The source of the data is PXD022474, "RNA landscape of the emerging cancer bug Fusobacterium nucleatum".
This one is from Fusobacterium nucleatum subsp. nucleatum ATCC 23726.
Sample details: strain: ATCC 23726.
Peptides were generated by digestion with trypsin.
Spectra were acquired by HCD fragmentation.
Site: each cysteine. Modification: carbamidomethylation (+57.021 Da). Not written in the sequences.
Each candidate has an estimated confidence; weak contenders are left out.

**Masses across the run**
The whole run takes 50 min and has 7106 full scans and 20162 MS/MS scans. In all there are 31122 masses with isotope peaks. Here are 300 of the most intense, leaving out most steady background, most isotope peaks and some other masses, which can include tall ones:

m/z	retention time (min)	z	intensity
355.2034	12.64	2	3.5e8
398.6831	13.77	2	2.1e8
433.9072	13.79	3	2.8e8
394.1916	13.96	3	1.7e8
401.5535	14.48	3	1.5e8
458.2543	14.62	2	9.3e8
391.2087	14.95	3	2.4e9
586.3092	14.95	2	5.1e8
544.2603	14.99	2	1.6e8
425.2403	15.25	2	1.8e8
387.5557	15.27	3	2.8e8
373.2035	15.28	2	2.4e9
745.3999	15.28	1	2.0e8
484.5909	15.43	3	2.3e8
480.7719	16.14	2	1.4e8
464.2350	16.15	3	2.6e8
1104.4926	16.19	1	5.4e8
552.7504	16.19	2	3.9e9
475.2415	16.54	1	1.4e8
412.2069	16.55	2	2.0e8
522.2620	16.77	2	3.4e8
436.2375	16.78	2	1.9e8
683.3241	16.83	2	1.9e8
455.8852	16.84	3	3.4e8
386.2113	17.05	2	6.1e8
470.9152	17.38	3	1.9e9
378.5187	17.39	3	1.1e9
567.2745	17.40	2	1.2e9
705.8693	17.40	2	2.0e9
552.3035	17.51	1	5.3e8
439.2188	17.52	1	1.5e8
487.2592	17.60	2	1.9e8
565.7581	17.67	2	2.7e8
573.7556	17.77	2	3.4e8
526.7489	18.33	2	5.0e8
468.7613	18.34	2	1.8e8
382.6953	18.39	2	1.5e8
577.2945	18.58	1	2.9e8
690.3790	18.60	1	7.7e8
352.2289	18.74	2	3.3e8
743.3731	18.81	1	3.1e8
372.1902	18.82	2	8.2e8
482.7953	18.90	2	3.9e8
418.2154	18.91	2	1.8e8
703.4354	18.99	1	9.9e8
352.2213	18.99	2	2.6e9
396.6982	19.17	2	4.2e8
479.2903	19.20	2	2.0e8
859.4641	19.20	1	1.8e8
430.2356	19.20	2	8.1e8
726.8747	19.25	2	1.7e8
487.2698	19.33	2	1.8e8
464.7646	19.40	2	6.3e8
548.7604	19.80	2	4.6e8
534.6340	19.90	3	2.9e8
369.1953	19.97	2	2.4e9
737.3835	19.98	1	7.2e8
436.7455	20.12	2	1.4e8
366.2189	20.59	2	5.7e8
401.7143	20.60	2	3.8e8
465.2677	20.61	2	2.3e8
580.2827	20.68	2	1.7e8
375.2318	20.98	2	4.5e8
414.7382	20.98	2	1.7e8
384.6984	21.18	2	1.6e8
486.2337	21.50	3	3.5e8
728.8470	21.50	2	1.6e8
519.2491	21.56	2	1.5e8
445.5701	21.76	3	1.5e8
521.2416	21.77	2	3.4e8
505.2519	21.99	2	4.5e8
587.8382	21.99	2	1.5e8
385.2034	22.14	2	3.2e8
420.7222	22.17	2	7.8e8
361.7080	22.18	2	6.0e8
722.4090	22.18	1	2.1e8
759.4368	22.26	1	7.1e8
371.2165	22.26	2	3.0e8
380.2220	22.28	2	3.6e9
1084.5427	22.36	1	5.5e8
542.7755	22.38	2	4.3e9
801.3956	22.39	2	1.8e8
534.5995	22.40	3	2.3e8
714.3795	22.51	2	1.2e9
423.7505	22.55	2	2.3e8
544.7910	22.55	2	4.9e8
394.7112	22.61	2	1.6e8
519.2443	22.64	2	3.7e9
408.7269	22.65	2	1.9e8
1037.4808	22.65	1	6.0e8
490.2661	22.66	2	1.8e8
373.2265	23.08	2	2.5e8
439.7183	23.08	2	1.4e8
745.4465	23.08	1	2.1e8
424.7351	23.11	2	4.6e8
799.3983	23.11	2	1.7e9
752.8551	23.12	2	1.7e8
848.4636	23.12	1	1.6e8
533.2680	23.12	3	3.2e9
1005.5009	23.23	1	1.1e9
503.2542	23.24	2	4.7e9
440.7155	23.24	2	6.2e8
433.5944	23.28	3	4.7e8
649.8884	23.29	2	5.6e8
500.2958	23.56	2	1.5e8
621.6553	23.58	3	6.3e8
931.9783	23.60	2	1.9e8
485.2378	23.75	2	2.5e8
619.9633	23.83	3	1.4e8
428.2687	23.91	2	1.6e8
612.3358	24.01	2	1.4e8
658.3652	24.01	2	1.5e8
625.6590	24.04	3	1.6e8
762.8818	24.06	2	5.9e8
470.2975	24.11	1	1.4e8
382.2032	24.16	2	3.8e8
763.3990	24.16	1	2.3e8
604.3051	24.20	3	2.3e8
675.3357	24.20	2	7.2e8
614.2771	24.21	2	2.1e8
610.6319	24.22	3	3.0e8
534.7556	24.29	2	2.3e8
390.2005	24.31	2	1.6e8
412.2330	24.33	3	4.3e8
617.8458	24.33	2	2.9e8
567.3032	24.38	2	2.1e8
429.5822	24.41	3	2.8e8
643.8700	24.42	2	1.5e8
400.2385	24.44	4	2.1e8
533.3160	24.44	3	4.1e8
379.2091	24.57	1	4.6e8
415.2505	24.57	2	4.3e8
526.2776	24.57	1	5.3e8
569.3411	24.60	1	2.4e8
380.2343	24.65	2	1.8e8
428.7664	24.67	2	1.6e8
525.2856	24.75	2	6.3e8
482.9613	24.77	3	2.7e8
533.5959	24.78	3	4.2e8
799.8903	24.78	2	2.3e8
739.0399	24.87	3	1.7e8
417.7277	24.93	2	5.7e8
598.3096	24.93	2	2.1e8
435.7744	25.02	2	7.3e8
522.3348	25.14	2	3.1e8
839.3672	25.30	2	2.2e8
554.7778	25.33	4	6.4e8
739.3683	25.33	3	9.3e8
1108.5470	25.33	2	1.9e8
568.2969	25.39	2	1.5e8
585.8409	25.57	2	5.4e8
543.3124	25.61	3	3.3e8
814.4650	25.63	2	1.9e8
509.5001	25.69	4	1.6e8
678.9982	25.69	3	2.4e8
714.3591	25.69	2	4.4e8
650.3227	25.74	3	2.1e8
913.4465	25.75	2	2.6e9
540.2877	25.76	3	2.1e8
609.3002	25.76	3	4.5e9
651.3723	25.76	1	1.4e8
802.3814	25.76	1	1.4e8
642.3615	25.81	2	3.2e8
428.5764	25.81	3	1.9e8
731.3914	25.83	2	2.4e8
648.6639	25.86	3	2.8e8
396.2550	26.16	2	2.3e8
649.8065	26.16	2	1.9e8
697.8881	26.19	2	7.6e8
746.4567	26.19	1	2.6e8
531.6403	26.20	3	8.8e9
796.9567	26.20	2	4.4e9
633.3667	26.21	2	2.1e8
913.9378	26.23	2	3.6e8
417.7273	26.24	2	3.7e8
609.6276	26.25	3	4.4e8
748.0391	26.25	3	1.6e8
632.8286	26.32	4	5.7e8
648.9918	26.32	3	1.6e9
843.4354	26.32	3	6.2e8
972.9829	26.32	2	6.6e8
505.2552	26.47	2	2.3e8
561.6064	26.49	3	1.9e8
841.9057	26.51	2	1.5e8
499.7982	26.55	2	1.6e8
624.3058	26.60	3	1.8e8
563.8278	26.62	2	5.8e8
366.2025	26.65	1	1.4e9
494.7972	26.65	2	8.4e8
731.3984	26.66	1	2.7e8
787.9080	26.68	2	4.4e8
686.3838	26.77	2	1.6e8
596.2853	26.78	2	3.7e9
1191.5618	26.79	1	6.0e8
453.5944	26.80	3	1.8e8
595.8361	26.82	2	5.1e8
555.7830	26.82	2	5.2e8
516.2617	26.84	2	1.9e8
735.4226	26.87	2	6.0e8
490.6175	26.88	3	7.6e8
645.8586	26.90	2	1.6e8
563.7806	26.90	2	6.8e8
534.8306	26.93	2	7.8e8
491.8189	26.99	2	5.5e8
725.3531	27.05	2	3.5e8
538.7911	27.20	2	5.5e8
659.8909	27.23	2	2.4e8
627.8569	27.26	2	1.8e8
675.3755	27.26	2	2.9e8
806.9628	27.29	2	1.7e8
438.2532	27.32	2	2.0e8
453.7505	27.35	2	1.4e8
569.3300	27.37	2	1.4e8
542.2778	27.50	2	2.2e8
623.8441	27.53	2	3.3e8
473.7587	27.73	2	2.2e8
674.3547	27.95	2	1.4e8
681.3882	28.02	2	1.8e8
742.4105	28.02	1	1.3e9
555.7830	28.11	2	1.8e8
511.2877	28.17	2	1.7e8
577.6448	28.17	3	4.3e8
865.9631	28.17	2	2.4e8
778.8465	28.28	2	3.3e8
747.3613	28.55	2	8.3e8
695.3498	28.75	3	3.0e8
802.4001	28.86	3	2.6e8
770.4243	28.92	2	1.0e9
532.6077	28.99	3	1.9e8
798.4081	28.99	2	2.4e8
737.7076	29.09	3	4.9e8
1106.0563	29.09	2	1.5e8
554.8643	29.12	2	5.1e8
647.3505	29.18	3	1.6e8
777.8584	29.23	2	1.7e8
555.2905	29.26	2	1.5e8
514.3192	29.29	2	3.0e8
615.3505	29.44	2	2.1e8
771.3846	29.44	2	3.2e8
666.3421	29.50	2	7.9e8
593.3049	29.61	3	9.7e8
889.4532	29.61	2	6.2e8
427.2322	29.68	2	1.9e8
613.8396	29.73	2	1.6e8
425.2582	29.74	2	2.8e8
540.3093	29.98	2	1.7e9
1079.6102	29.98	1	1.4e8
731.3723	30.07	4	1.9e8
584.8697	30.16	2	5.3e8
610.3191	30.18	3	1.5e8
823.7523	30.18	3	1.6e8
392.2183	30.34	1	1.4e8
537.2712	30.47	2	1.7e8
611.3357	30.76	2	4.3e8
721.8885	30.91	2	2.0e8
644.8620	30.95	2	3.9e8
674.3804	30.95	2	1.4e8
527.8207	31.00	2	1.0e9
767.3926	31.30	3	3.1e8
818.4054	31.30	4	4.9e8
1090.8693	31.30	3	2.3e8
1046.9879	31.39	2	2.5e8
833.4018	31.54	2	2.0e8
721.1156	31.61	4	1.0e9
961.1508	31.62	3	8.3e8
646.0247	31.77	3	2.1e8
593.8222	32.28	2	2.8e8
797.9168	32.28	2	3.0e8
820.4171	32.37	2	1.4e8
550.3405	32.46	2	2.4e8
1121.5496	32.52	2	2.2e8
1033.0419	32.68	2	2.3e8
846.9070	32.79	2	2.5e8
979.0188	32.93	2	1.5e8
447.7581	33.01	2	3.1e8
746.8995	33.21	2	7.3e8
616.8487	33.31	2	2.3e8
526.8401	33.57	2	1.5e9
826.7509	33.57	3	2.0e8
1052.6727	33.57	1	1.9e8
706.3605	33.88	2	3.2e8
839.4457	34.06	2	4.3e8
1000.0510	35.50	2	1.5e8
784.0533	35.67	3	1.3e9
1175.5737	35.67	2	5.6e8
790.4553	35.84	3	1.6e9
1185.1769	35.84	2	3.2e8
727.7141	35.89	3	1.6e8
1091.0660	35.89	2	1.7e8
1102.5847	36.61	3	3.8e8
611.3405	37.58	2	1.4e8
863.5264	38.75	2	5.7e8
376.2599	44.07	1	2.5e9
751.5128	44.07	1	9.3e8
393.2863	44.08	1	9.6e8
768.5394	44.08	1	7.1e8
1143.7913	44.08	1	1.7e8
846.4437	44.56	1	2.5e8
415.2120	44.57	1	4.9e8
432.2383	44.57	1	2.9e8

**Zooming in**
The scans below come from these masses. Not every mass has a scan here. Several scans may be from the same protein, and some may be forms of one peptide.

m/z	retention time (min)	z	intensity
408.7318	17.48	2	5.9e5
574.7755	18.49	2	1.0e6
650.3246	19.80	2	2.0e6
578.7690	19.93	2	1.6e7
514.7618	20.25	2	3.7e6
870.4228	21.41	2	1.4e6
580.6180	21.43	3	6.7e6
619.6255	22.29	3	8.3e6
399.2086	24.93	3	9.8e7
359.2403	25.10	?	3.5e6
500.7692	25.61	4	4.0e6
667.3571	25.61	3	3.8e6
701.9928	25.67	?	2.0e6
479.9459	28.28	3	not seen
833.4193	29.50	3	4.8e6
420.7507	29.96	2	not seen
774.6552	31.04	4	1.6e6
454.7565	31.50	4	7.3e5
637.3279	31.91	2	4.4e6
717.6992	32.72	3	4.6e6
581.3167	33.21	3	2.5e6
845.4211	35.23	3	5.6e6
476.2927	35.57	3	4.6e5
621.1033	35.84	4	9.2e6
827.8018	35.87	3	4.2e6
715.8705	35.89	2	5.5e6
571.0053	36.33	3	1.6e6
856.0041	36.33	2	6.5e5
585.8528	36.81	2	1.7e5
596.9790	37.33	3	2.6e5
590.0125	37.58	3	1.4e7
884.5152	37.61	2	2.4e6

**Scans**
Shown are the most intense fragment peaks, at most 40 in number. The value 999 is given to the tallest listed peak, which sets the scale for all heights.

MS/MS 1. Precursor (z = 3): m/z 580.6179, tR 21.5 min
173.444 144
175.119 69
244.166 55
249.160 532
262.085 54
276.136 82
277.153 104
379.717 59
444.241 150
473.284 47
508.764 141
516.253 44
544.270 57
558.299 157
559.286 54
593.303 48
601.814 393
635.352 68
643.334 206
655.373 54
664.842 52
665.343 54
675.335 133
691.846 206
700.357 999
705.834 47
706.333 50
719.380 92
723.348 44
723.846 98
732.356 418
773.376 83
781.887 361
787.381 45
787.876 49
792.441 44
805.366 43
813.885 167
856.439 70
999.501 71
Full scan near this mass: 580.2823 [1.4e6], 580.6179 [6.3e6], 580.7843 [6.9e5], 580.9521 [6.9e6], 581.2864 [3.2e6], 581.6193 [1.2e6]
Identified fragments:
175.119  y1
473.284  y4
379.717  y6^2+
444.241  y7^2+
508.764  y8^2+
558.299  y9^2+
601.814  y10^2+
675.335  y11^2+
732.356  y12^2+
813.885  y13^2+
277.153  b2
999.501  y8-NH3
593.303  y10-NH3^2+
643.334  y11-CH4SO^2+
700.357  y12-CH4SO^2+
723.348  y12-H2O^2+
723.846  y12-NH3^2+
781.887  y13-CH4SO^2+
805.366  y13-NH3^2+
706.333  b6-H2O
249.160  a2
559.286  precursor-CH4SO^3+
262.085  int(NM[+15.9949])
Possible sequences: {"LYNM[+15.9949]SVEEREQLGR": "very strong"}

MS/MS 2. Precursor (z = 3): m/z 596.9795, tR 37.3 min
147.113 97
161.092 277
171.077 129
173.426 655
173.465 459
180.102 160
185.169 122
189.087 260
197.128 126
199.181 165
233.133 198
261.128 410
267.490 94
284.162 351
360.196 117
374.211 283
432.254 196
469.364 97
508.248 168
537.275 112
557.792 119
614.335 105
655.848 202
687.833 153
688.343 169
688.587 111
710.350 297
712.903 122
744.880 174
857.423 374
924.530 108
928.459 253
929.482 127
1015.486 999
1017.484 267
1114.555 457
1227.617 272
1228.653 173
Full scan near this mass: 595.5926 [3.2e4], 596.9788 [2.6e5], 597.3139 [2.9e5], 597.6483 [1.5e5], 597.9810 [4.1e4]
Identified fragments:
147.113  y1
432.254  y3
710.350  y5
857.423  y6
928.459  y7
1015.486  y8
508.248  y8^2+
1114.555  y9
687.833  y11^2+
189.087  b2
171.077  b2-H2O
284.162  b3-H2O
161.092  a2
233.133  int(LM[+15.9949]-CO)
261.128  int(LM[+15.9949])
360.196  int(M[+15.9949]LV)
374.211  int(LLM[+15.9949])
Possible sequences: {"STLLM[+15.9949]LVSAFYDREK": "very strong"}

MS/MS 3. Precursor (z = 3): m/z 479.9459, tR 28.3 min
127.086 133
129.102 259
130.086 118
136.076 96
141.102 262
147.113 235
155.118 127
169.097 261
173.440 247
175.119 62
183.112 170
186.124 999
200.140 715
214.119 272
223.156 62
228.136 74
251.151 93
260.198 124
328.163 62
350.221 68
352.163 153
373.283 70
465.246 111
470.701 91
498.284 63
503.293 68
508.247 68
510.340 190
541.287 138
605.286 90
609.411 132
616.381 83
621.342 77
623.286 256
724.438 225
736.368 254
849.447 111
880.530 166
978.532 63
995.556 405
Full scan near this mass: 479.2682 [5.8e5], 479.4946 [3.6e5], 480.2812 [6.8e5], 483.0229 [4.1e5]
Identified fragments:
147.113  y1
260.198  y2
373.283  y3
510.340  y4
609.411  y5
724.438  y6
880.530  y8
995.556  y9
498.284  y9^2+
214.119  b2
328.163  b3
129.102  y1-H2O
130.086  y1-NH3
978.532  y9-NH3
186.124  a2
200.140  int(NI-CO)
223.156  int(HI-CO)
228.136  int(NI)
251.151  int(HI)
350.221  int(VHI)
352.163  int(DVH)
465.246  int(DVHI)
Possible sequences: {"NVNIN[+0.9840]GVDVHILK as its M+2 isotope": "moderate", "NVNINGVDVHILK as its M+3 isotope": "very weak"}
A deamidated peptide is hard to tell from a heavier isotope of the unmodified one.

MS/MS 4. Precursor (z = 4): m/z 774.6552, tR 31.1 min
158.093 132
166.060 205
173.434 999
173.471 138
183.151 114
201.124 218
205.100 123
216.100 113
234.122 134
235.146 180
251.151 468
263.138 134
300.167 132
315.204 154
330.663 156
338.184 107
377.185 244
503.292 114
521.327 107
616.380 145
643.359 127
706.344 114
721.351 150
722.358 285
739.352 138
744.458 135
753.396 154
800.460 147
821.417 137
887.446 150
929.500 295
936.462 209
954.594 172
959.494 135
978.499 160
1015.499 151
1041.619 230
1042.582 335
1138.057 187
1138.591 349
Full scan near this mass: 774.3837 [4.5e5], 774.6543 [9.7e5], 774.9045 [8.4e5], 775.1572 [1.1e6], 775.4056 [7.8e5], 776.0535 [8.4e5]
Identified fragments:
503.292  y4
744.458  y6
954.594  y8
1041.619  y9
521.327  y9^2+
959.494  y16^2+
251.151  b2
338.184  b3
722.358  b7
821.417  b8
936.462  b9
Possible sequences: {"LHSVNNGVDLEEFDKDIESPIKLNLEK": "strong"}

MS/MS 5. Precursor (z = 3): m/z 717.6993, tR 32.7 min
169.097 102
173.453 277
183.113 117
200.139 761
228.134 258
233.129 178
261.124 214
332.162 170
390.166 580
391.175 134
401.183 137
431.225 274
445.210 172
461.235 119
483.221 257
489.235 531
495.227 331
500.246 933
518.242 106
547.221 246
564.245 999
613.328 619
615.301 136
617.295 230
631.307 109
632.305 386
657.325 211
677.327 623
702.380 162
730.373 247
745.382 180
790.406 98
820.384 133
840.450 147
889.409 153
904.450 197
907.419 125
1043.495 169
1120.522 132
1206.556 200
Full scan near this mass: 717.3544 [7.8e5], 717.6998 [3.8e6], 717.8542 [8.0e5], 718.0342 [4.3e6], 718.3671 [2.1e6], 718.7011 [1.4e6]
Identified fragments: -
Possible sequences: unidentified

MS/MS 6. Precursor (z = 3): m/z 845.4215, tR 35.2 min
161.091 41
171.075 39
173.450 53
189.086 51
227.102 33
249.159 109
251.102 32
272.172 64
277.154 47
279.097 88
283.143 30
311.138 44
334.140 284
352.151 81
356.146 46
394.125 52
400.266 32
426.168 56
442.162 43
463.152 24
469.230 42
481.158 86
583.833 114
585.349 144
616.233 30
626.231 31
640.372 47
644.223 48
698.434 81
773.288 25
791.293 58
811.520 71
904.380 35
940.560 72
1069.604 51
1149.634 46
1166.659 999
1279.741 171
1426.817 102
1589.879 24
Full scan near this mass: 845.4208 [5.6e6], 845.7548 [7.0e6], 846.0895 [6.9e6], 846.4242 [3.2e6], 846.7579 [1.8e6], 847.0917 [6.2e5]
Identified fragments:
272.172  y2
400.266  y3
585.349  y5
698.434  y6
811.520  y7
940.560  y8
1069.604  y9
1166.659  y10
583.833  y10^2+
1279.741  y11
640.372  y11^2+
1426.817  y12
1589.879  y13
189.086  b2
352.151  b3
1149.634  y10-NH3
171.075  b2-H2O
334.140  b3-H2O
161.091  a2
227.102  int(PE)
249.159  int(YL-CO)
251.102  int(DY-CO)
277.154  int(YL)
279.097  int(DY)
283.143  int(YF-CO)
311.138  int(YF)
356.146  int(PEE)
394.125  int(DYD)
426.168  int(DYF)
442.162  int(YDY)
469.230  int(LPEE)
481.158  int(SDYD)
Possible sequences: {"STYLSDYDYFLPEELIGQKPR": "very strong"}

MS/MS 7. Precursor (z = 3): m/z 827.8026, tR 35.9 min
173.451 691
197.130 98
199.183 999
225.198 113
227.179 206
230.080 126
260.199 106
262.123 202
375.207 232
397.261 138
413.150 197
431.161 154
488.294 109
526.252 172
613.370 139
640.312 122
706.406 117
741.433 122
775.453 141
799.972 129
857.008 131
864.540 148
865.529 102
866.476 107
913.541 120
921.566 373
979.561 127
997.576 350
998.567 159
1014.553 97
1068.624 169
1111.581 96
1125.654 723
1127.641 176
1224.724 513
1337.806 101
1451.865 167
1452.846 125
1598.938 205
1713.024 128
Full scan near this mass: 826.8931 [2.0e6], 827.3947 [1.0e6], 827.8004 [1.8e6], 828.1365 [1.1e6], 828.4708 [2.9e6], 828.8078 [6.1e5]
Identified fragments:
260.199  y2
397.261  y3
864.540  y7
921.566  y8
1068.624  y9
1125.654  y10
1224.724  y11
1337.806  y12
1451.865  y13
1598.938  y14
799.972  y14^2+
227.179  b2
640.312  b6-NH3
866.476  b8-NH3
199.183  a2
230.080  int(DN)
262.123  int(FN)
375.207  int(IFN)
488.294  int(IIFN)
Possible sequences: {"LIDNNSIIFNIVGFGPLKEHLK": "strong"}

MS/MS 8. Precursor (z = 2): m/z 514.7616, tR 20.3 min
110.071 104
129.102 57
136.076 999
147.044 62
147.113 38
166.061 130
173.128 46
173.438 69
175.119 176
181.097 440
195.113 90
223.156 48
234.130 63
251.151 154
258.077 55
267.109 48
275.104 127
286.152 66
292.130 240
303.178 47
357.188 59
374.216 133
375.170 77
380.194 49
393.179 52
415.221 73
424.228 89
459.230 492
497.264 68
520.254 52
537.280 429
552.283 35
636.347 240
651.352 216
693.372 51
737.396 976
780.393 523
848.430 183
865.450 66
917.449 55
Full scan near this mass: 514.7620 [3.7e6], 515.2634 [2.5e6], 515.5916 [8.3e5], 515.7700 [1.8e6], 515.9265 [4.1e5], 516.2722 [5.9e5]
Identified fragments:
175.119  y1
303.178  y2
374.216  y3
537.280  y4
636.347  y5
737.396  y6
865.450  y7
292.130  b2
393.179  b3
286.152  y2-NH3
357.188  y3-NH3
520.254  y4-NH3
848.430  y7-NH3
424.228  y7-H2O^2+
275.104  b2-NH3
375.170  b3-H2O
136.076  Imm-Y
Possible sequences: {"YQTVYAQR": "very strong"}

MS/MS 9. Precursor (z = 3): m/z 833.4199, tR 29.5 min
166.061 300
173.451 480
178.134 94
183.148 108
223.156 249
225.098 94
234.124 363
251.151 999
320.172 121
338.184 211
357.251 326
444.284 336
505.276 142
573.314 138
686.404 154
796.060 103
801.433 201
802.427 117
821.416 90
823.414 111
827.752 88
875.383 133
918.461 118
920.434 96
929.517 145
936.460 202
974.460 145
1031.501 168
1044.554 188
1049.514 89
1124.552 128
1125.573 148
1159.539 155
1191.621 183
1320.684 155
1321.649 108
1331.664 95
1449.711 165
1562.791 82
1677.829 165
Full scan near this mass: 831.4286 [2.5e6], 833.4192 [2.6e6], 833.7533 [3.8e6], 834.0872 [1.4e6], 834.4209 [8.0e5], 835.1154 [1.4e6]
Against scan 4, this peptide measures about 597.35 Da lighter. Recurring here: that scan's b2, b3, b8 and b9.
Identified fragments:
357.251  y3
444.284  y4
573.314  y5
686.404  y6
801.433  y7
929.517  y8
1044.554  y9
1191.621  y10
1320.684  y11
1449.711  y12
1562.791  y13
1677.829  y14
1031.501  y18^2+
1124.552  y20^2+
251.151  b2
338.184  b3
821.416  b8
936.460  b9
320.172  b3-H2O
223.156  a2
827.752  precursor-NH3^3+
225.098  int(HS)
Possible sequences: {"LHSVNNGVDLEEFDKDIESPIK": "very strong"}

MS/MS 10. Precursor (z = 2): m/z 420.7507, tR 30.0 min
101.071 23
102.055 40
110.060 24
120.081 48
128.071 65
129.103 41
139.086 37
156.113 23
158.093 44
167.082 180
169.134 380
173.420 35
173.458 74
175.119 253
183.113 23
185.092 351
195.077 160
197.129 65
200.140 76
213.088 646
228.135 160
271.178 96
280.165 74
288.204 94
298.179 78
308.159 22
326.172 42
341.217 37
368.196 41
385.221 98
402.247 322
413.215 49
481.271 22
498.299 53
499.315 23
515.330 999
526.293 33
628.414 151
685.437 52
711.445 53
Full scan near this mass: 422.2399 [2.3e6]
Identified fragments:
175.119  y1
288.204  y2
402.247  y3
515.330  y4
628.414  y5
685.437  y6
213.088  b2
326.172  b3
158.093  y1-NH3
271.178  y2-NH3
385.221  y3-NH3
195.077  b2-H2O
308.159  b3-H2O
128.071  a1
185.092  a2
298.179  a3
200.140  int(LN-CO)
228.135  int(LN)
341.217  int(ILN)
102.055  Imm-E
Possible sequences: {"[+26.0157]-EGILNIR": "strong"}

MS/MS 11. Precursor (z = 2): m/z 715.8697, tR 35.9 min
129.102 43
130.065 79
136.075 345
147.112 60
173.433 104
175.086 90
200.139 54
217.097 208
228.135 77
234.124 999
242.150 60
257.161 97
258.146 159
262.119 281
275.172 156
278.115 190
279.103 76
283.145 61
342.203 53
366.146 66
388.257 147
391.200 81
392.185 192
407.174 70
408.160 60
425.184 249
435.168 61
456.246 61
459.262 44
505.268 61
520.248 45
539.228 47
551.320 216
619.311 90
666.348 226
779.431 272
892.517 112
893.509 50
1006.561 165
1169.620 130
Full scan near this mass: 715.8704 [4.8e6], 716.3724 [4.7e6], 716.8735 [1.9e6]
Identified fragments:
147.112  y1
275.172  y2
388.257  y3
551.320  y4
666.348  y5
779.431  y6
892.517  y7
1006.561  y8
1169.620  y9
262.119  b2
425.184  b3
539.228  b4
129.102  y1-H2O
257.161  y2-H2O
258.146  y2-NH3
407.174  b3-H2O
408.160  b3-NH3
234.124  a2
200.139  int(NI-CO)
228.135  int(NI)
242.150  int(LQ)
278.115  int(YN)
342.203  int(IID)
391.200  int(YNI)
392.185  int(IDY)
456.246  int(NIID)
505.268  int(IIDY)
136.075  Imm-Y
Possible sequences: {"NFYNIIDYLQK": "very strong"}

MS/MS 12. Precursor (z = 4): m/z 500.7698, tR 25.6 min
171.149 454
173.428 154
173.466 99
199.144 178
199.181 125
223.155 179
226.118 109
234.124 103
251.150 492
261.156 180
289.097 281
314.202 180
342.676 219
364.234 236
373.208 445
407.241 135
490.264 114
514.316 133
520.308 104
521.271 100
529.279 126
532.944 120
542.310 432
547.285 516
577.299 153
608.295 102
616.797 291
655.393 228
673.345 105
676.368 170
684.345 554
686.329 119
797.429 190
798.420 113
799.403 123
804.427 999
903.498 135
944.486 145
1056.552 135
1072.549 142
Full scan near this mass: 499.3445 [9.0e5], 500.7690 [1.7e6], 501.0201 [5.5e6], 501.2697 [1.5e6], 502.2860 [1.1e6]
Identified fragments:
261.156  y2
490.264  y4
547.285  y5
684.345  y6
342.676  y6^2+
797.429  y7
1072.549  y10
616.797  y11^2+
673.345  y12^2+
542.310  b4
655.393  b5
529.279  y5-H2O
514.316  a4
289.097  int(CGA)
364.234  int(LHI)
Possible sequences: {"YKLHIICGAFLHGTQNK": "very strong"}

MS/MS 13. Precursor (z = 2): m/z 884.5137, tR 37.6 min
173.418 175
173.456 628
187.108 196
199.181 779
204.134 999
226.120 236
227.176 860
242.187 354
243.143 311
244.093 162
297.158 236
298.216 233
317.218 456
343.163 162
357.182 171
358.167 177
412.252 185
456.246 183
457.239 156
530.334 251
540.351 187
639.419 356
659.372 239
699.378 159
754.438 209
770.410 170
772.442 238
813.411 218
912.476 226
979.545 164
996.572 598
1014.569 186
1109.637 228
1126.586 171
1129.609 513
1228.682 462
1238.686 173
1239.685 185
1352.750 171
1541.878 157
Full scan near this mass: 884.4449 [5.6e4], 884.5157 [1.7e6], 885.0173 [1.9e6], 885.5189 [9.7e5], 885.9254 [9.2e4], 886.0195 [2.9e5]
Identified fragments:
204.134  y2
317.218  y3
530.334  y5
659.372  y6
772.442  y7
1014.569  y9
1129.609  y10
1228.682  y11
1541.878  y14
227.176  b2
298.216  b3
412.252  b4
540.351  b5
639.419  b6
754.438  b7
996.572  b9
1109.637  b10
1238.686  b11
1352.750  b12
187.108  y2-NH3
979.545  b9-NH3
199.181  a2
242.187  int(LK)
243.143  int(NK)
244.093  int(EN)
343.163  int(ENV)
456.246  int(IENV)
457.239  int(NKVD)
1239.685  b11 iso1
Possible sequences: {"ILANKVDEIIENVLKG": "very strong"}

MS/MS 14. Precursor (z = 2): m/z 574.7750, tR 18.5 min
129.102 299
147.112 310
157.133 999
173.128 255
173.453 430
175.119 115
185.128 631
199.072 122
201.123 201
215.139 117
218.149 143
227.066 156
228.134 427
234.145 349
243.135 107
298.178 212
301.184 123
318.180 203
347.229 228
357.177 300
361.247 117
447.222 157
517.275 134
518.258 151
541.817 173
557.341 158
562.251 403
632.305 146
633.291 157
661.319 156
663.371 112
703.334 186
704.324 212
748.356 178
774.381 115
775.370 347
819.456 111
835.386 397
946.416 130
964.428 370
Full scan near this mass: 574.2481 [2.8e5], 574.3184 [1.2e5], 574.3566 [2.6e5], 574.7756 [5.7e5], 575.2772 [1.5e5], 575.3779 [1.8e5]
Identified fragments:
147.112  y1
318.180  y3
447.222  y4
562.251  y5
661.319  y6
748.356  y7
835.386  y8
964.428  y9
185.128  b2
129.102  y1-H2O
946.416  y9-H2O
157.133  a2
215.139  int(LE-CO)
243.135  int(LE)
Possible sequences: {"ALESSVDENGK": "very strong"}

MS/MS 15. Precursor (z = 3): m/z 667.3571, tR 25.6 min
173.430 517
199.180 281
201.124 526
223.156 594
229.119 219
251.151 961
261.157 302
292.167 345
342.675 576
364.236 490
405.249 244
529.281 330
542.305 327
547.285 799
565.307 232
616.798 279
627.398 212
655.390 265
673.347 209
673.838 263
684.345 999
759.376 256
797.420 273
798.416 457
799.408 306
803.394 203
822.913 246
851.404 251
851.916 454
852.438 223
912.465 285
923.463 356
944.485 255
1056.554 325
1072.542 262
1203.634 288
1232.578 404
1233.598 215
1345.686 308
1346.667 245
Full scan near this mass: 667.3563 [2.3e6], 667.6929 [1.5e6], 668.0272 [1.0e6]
Same neutral mass as scan 12, at another charge and at about the same time. The peaks in common include that scan's y2, y5, y6, y6^2+, y7, y10, y11^2+ and y12^2+.
Identified fragments:
261.157  y2
547.285  y5
684.345  y6
342.675  y6^2+
797.420  y7
944.485  y8
1072.542  y10
1232.578  y11
616.798  y11^2+
1345.686  y12
673.347  y12^2+
798.416  y14^2+
292.167  b2
405.249  b3
542.305  b4
655.390  b5
1056.554  b9
1203.634  b10
529.281  y5-H2O
627.398  a5
223.156  int(LH-CO)
251.151  int(LH)
364.236  int(LHI)
Possible sequences: {"YKLHIICGAFLHGTQNK": "very strong"}

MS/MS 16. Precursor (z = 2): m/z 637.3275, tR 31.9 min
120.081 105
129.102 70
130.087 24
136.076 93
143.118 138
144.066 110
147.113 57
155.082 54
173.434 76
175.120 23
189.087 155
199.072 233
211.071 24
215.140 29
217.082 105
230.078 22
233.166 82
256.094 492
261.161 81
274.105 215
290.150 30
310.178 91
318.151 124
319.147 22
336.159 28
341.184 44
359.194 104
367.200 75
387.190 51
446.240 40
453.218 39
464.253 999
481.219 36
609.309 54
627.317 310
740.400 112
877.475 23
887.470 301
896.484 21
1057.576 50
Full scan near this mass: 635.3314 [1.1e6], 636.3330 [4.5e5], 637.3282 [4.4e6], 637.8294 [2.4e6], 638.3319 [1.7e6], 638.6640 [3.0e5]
Identified fragments:
147.113  y1
310.178  y2
367.200  y3
464.253  y4
627.317  y5
740.400  y6
887.470  y7
1057.576  y9
217.082  b2
274.105  b3
387.190  b4
129.102  y1-H2O
130.087  y1-NH3
446.240  y4-H2O
199.072  b2-H2O
256.094  b3-H2O
189.087  a2
359.194  a4
155.082  int(PG)
233.166  int(IF-CO)
261.161  int(IF)
120.081  Imm-F
136.076  Imm-Y
Possible sequences: {"DTGIFIYPGYK": "very strong"}

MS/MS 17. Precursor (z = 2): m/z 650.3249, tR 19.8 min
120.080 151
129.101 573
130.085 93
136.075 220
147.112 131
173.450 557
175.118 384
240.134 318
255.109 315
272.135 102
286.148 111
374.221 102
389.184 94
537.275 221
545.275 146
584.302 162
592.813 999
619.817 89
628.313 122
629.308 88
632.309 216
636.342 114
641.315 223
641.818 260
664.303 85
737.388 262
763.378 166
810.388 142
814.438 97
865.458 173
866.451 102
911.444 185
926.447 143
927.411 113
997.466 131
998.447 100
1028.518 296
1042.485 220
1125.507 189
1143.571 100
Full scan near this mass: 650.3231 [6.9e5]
Compared with scan 8, this peptide measures about 271.13 Da heavier. The peaks in common include that scan's y1, y3, y4, y5, y6 and y7. Moved by the same mass: that scan's b3 to 664.303 (b5 here).
Identified fragments:
175.118  y1
374.221  y3
537.275  y4
636.342  y5
737.388  y6
865.458  y7
1028.518  y8
592.813  y9^2+
272.135  b2
664.303  b5
763.378  b6
926.447  b7
997.466  b8
286.148  y2-NH3
584.302  y9-NH3^2+
255.109  b2-NH3
641.315  precursor-H2O^2+
641.818  precursor-NH3^2+
136.075  Imm-Y
Possible sequences: {"DRYQTVYAQR": "very strong"}

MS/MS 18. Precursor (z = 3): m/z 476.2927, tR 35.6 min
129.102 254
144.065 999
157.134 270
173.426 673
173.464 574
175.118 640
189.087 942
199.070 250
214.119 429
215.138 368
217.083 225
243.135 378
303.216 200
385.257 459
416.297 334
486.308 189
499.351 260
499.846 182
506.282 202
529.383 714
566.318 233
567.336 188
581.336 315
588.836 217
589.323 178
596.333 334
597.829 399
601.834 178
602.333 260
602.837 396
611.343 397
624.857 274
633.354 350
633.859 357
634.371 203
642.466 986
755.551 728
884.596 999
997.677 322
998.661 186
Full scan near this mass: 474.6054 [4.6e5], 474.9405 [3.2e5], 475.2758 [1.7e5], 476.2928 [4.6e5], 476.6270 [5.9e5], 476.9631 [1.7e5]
Identified fragments:
175.118  y1
303.216  y2
416.297  y3
529.383  y4
642.466  y5
755.551  y6
884.596  y7
997.677  y8
499.351  y8^2+
217.083  b2
199.070  b2-H2O
189.087  a2
214.119  int(GGV)
215.138  int(LE-CO)
243.135  int(LE)
Possible sequences: {"DTGGVLEILLIKR": "very strong"}

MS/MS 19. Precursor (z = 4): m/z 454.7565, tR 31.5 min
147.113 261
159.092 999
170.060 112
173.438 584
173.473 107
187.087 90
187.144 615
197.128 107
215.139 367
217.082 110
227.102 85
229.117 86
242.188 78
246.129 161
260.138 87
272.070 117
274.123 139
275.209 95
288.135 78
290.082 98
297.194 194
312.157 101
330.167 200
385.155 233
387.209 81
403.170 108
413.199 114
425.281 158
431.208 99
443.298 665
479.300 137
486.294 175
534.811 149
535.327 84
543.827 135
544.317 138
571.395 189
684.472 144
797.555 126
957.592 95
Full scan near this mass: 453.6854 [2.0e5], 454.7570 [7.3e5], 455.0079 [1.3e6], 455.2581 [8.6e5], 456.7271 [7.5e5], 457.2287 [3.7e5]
Identified fragments:
147.113  y1
275.209  y2
443.298  y4
571.395  y5
684.472  y6
797.555  y7
957.592  y8
479.300  y8^2+
543.827  y9^2+
215.139  b2
534.811  y9-H2O^2+
197.128  b2-H2O
187.144  a2
217.082  int(DT)
229.117  int(LD)
242.188  int(LK)
246.129  int(CL-CO)
260.138  int(TW-CO)
272.070  int(EC-H2O)
274.123  int(CL)
288.135  int(TW)
290.082  int(EC)
297.194  int(KPA)
312.157  int(TLD-H2O)
330.167  int(TLD)
387.209  int(CLL)
159.092  Imm-W
Possible sequences: {"ITLDTWECLLKPAKK": "very strong"}

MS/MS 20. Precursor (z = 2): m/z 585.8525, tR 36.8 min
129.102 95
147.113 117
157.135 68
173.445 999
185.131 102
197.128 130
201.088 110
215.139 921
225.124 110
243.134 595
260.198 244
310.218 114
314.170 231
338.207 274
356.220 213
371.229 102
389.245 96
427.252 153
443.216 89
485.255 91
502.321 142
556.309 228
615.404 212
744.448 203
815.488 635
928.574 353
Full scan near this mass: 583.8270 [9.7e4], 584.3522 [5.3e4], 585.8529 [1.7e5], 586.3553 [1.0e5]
Identified fragments:
147.113  y1
260.198  y2
389.245  y3
502.321  y4
615.404  y5
744.448  y6
815.488  y7
928.574  y8
243.134  b2
356.220  b3
427.252  b4
129.102  y1-H2O
371.229  y3-H2O
225.124  b2-H2O
338.207  b3-H2O
215.139  a2
157.135  int(IA-CO)
185.131  int(IA)
201.088  int(AE)
314.170  int(IAE)
Possible sequences: {"ELIAELLEIK": "very strong"}

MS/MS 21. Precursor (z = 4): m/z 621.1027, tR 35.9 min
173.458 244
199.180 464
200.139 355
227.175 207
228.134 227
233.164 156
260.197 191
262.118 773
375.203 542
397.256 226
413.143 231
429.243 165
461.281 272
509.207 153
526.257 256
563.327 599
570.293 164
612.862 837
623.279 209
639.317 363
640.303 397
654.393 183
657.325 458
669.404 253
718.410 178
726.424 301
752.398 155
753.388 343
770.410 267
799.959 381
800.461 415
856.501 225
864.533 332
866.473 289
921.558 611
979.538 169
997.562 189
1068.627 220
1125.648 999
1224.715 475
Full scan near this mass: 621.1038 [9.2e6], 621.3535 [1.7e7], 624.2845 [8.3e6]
The same neutral mass as scan 7, in a different charge state and at about the same time. Shared peaks include that scan's y2, y3, y7, y8, y9, y10, y11 and y14^2+.
Identified fragments:
260.197  y2
397.256  y3
654.393  y5
864.533  y7
921.558  y8
461.281  y8^2+
1068.627  y9
1125.648  y10
563.327  y10^2+
1224.715  y11
612.862  y11^2+
669.404  y12^2+
726.424  y13^2+
799.959  y14^2+
856.501  y15^2+
227.175  b2
570.293  b5
657.325  b6
770.410  b7
639.317  b6-H2O
640.303  b6-NH3
753.388  b7-NH3
866.473  b8-NH3
199.180  a2
200.139  int(NI-CO)
228.134  int(NI)
262.118  int(FN)
375.203  int(IFN)
800.461  y14^2+ iso1
Possible sequences: {"LIDNNSIIFNIVGFGPLKEHLK": "very strong"}

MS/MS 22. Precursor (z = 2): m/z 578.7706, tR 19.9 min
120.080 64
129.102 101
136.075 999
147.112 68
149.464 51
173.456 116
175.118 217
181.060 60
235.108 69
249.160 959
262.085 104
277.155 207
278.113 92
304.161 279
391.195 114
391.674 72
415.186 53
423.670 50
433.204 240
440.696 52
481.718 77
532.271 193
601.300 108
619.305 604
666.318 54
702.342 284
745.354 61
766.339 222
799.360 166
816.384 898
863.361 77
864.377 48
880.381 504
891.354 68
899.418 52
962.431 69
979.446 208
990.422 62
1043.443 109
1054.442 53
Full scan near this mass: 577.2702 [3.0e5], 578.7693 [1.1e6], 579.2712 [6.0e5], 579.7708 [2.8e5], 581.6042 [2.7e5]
Against scan 1, this peptide measures about 583.31 Da lighter. The peaks in common include scan 1's b2 and y1. Shifted by that mass, divided by the ion's charge: that scan's y12^2+ to 440.696 (y7^2+ here).
Identified fragments:
175.118  y1
304.161  y2
433.204  y3
532.271  y4
619.305  y5
766.339  y6
880.381  y7
440.696  y7^2+
1043.443  y8
277.155  b2
391.195  b3
601.300  y5-H2O
702.342  y6-CH4SO
816.384  y7-CH4SO
863.361  y7-NH3
979.446  y8-CH4SO
249.160  a2
262.085  int(NM[+15.9949])
278.113  int(YN)
136.075  Imm-Y
Possible sequences: {"LYNM[+15.9949]SVEER": "very strong"}

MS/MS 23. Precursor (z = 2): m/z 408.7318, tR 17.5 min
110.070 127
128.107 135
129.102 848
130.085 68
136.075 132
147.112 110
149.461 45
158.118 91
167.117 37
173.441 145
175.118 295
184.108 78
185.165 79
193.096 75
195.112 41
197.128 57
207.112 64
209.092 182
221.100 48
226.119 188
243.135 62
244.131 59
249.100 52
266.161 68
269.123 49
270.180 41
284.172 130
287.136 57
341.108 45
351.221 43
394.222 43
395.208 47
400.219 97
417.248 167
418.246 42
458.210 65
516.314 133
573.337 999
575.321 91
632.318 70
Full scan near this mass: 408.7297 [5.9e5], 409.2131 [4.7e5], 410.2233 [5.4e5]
Identified fragments:
175.118  y1
417.248  y3
516.314  y4
573.337  y5
351.221  y6^2+
244.131  b2
400.219  b4
287.136  y2-NH3
226.119  b2-H2O
270.180  int(GVL)
Possible sequences: {"DKGVLER": "very strong"}

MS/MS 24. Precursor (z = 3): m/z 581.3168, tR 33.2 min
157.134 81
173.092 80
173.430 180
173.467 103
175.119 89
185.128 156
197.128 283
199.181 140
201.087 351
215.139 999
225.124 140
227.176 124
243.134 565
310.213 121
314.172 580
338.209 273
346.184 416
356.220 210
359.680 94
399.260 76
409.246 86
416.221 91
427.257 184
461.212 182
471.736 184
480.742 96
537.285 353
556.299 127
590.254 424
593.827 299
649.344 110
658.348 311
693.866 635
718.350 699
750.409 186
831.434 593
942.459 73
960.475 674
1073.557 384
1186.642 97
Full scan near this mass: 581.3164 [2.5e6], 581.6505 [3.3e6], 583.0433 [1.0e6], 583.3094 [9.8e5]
Against scan 20, this peptide measures about 571.24 Da heavier. The peaks in common include that scan's b2, b3 and b4. Shifted by that mass: that scan's y1 to 718.350 (y6 here), y2 to 831.434 (y7 here), y3 to 960.475 (y8 here), y4 to 1073.557 (y9 here), y5 to 1186.642 (y10 here).
Identified fragments:
175.119  y1
346.184  y3
461.212  y4
590.254  y5
718.350  y6
359.680  y6^2+
831.434  y7
416.221  y7^2+
960.475  y8
480.742  y8^2+
1073.557  y9
537.285  y9^2+
1186.642  y10
593.827  y10^2+
658.348  y11^2+
693.866  y12^2+
750.409  y13^2+
243.134  b2
356.220  b3
427.257  b4
556.299  b5
942.459  y8-H2O
471.736  y8-H2O^2+
649.344  y11-H2O^2+
225.124  b2-H2O
338.209  b3-H2O
409.246  b4-H2O
215.139  a2
399.260  a4
157.134  int(IA-CO)
173.092  int(AE-CO)
185.128  int(IA)
199.181  int(LI-CO)
201.087  int(AE)
227.176  int(LI)
314.172  int(IAE)
Possible sequences: {"ELIAELLEIKEDGNR": "very strong"}

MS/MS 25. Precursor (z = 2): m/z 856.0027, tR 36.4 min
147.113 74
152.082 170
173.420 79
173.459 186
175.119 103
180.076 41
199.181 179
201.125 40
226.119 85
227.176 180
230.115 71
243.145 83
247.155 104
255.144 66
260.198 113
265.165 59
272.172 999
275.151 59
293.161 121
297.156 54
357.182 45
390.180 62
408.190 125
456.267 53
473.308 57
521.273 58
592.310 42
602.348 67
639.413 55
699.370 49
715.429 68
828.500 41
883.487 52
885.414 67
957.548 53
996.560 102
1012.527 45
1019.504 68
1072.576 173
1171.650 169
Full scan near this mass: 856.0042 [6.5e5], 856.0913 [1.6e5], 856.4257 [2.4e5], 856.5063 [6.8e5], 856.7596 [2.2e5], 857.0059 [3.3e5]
Against scan 13, this peptide measures about 57.02 Da lighter. Recurring here: scan 13's b2, b6 and b9. Shifted by that mass: that scan's y2 to 147.113 (y1 here), y3 to 260.198 (y2 here), y5 to 473.308 (y4 here), y6 to 602.348 (y5 here), y7 to 715.429 (y6 here).
Identified fragments:
147.113  y1
260.198  y2
473.308  y4
602.348  y5
715.429  y6
828.500  y7
957.548  y8
1072.576  y9
1171.650  y10
227.176  b2
639.413  b6
883.487  b8
996.560  b9
199.181  a2
Possible sequences: {"ILANKVDEIIENVLK": "very strong"}

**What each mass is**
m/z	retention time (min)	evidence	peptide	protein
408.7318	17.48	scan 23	DKGVLER	ribA
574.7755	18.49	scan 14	ALESSVDENGK	queA
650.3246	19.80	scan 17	DRYQTVYAQR	queA
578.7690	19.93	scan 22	LYNM[+15.9949]SVEER	Glycosyltransferase, group 1 family protein (D5RFG7)
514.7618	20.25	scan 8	YQTVYAQR	queA
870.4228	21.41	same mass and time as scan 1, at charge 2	LYNM[+15.9949]SVEEREQLGR	Glycosyltransferase, group 1 family protein (D5RFG7)
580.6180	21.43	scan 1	LYNM[+15.9949]SVEEREQLGR	Glycosyltransferase, group 1 family protein (D5RFG7)
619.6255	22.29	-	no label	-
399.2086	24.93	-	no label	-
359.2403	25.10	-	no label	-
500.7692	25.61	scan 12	YKLHIICGAFLHGTQNK	Glycosyltransferase, group 1 family protein (D5RFG7)
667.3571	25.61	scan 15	YKLHIICGAFLHGTQNK	Glycosyltransferase, group 1 family protein (D5RFG7)
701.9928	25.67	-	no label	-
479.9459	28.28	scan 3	NVNIN[+0.9840]GVDVHILK as its M+2 isotope (uncertain)	Glycosyltransferase, group 1 family protein (D5RFG7)
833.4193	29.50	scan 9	LHSVNNGVDLEEFDKDIESPIK	Glycosyltransferase, group 1 family protein (D5RFG7)
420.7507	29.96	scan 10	[+26.0157]-EGILNIR	Glycosyltransferase, group 1 family protein (D5RFG7)
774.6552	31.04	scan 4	LHSVNNGVDLEEFDKDIESPIKLNLEK	Glycosyltransferase, group 1 family protein (D5RFG7)
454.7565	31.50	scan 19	ITLDTWECLLKPAKK	queA
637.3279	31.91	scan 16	DTGIFIYPGYK	queA
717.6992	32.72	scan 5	no label	-
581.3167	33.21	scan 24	ELIAELLEIKEDGNR	queA
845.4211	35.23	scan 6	STYLSDYDYFLPEELIGQKPR	queA
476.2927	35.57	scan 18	DTGGVLEILLIKR	queA
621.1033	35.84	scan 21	LIDNNSIIFNIVGFGPLKEHLK	Glycosyltransferase, group 1 family protein (D5RFG7)
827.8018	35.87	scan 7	LIDNNSIIFNIVGFGPLKEHLK	Glycosyltransferase, group 1 family protein (D5RFG7)
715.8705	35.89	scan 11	NFYNIIDYLQK	queA
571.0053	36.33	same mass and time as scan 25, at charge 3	ILANKVDEIIENVLK	Glycosyltransferase, group 1 family protein (D5RFG7)
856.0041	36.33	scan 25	ILANKVDEIIENVLK	Glycosyltransferase, group 1 family protein (D5RFG7)
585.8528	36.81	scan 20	ELIAELLEIK	queA
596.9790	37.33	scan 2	STLLM[+15.9949]LVSAFYDREK	queA
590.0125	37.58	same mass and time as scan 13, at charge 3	ILANKVDEIIENVLKG	Glycosyltransferase, group 1 family protein (D5RFG7)
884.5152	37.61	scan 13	ILANKVDEIIENVLKG	Glycosyltransferase, group 1 family protein (D5RFG7)

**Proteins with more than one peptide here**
- Scans 1, 3, 4, 7, 9, 10, 12, 13, 15, 21, 22 and 25: 10 peptides of Glycosyltransferase, group 1 family protein (HMPREF0397_1952, D5RFG7). These scans cover residues 35-51, 61-73, 194-220, 244-265, 271-277, 361-374 and 388-403 of its 403 residues.
- Scans 2, 6, 8, 11, 14, 16, 17, 18, 19, 20 and 24: 11 peptides of S-adenosylmethionine:tRNA ribosyltransferase-isomerase (queA, Q8R620). These scans cover residues 10-30, 52-62, 83-110, 124-138, 172-181, 269-279, 286-296 and 312-326 of its 351 residues.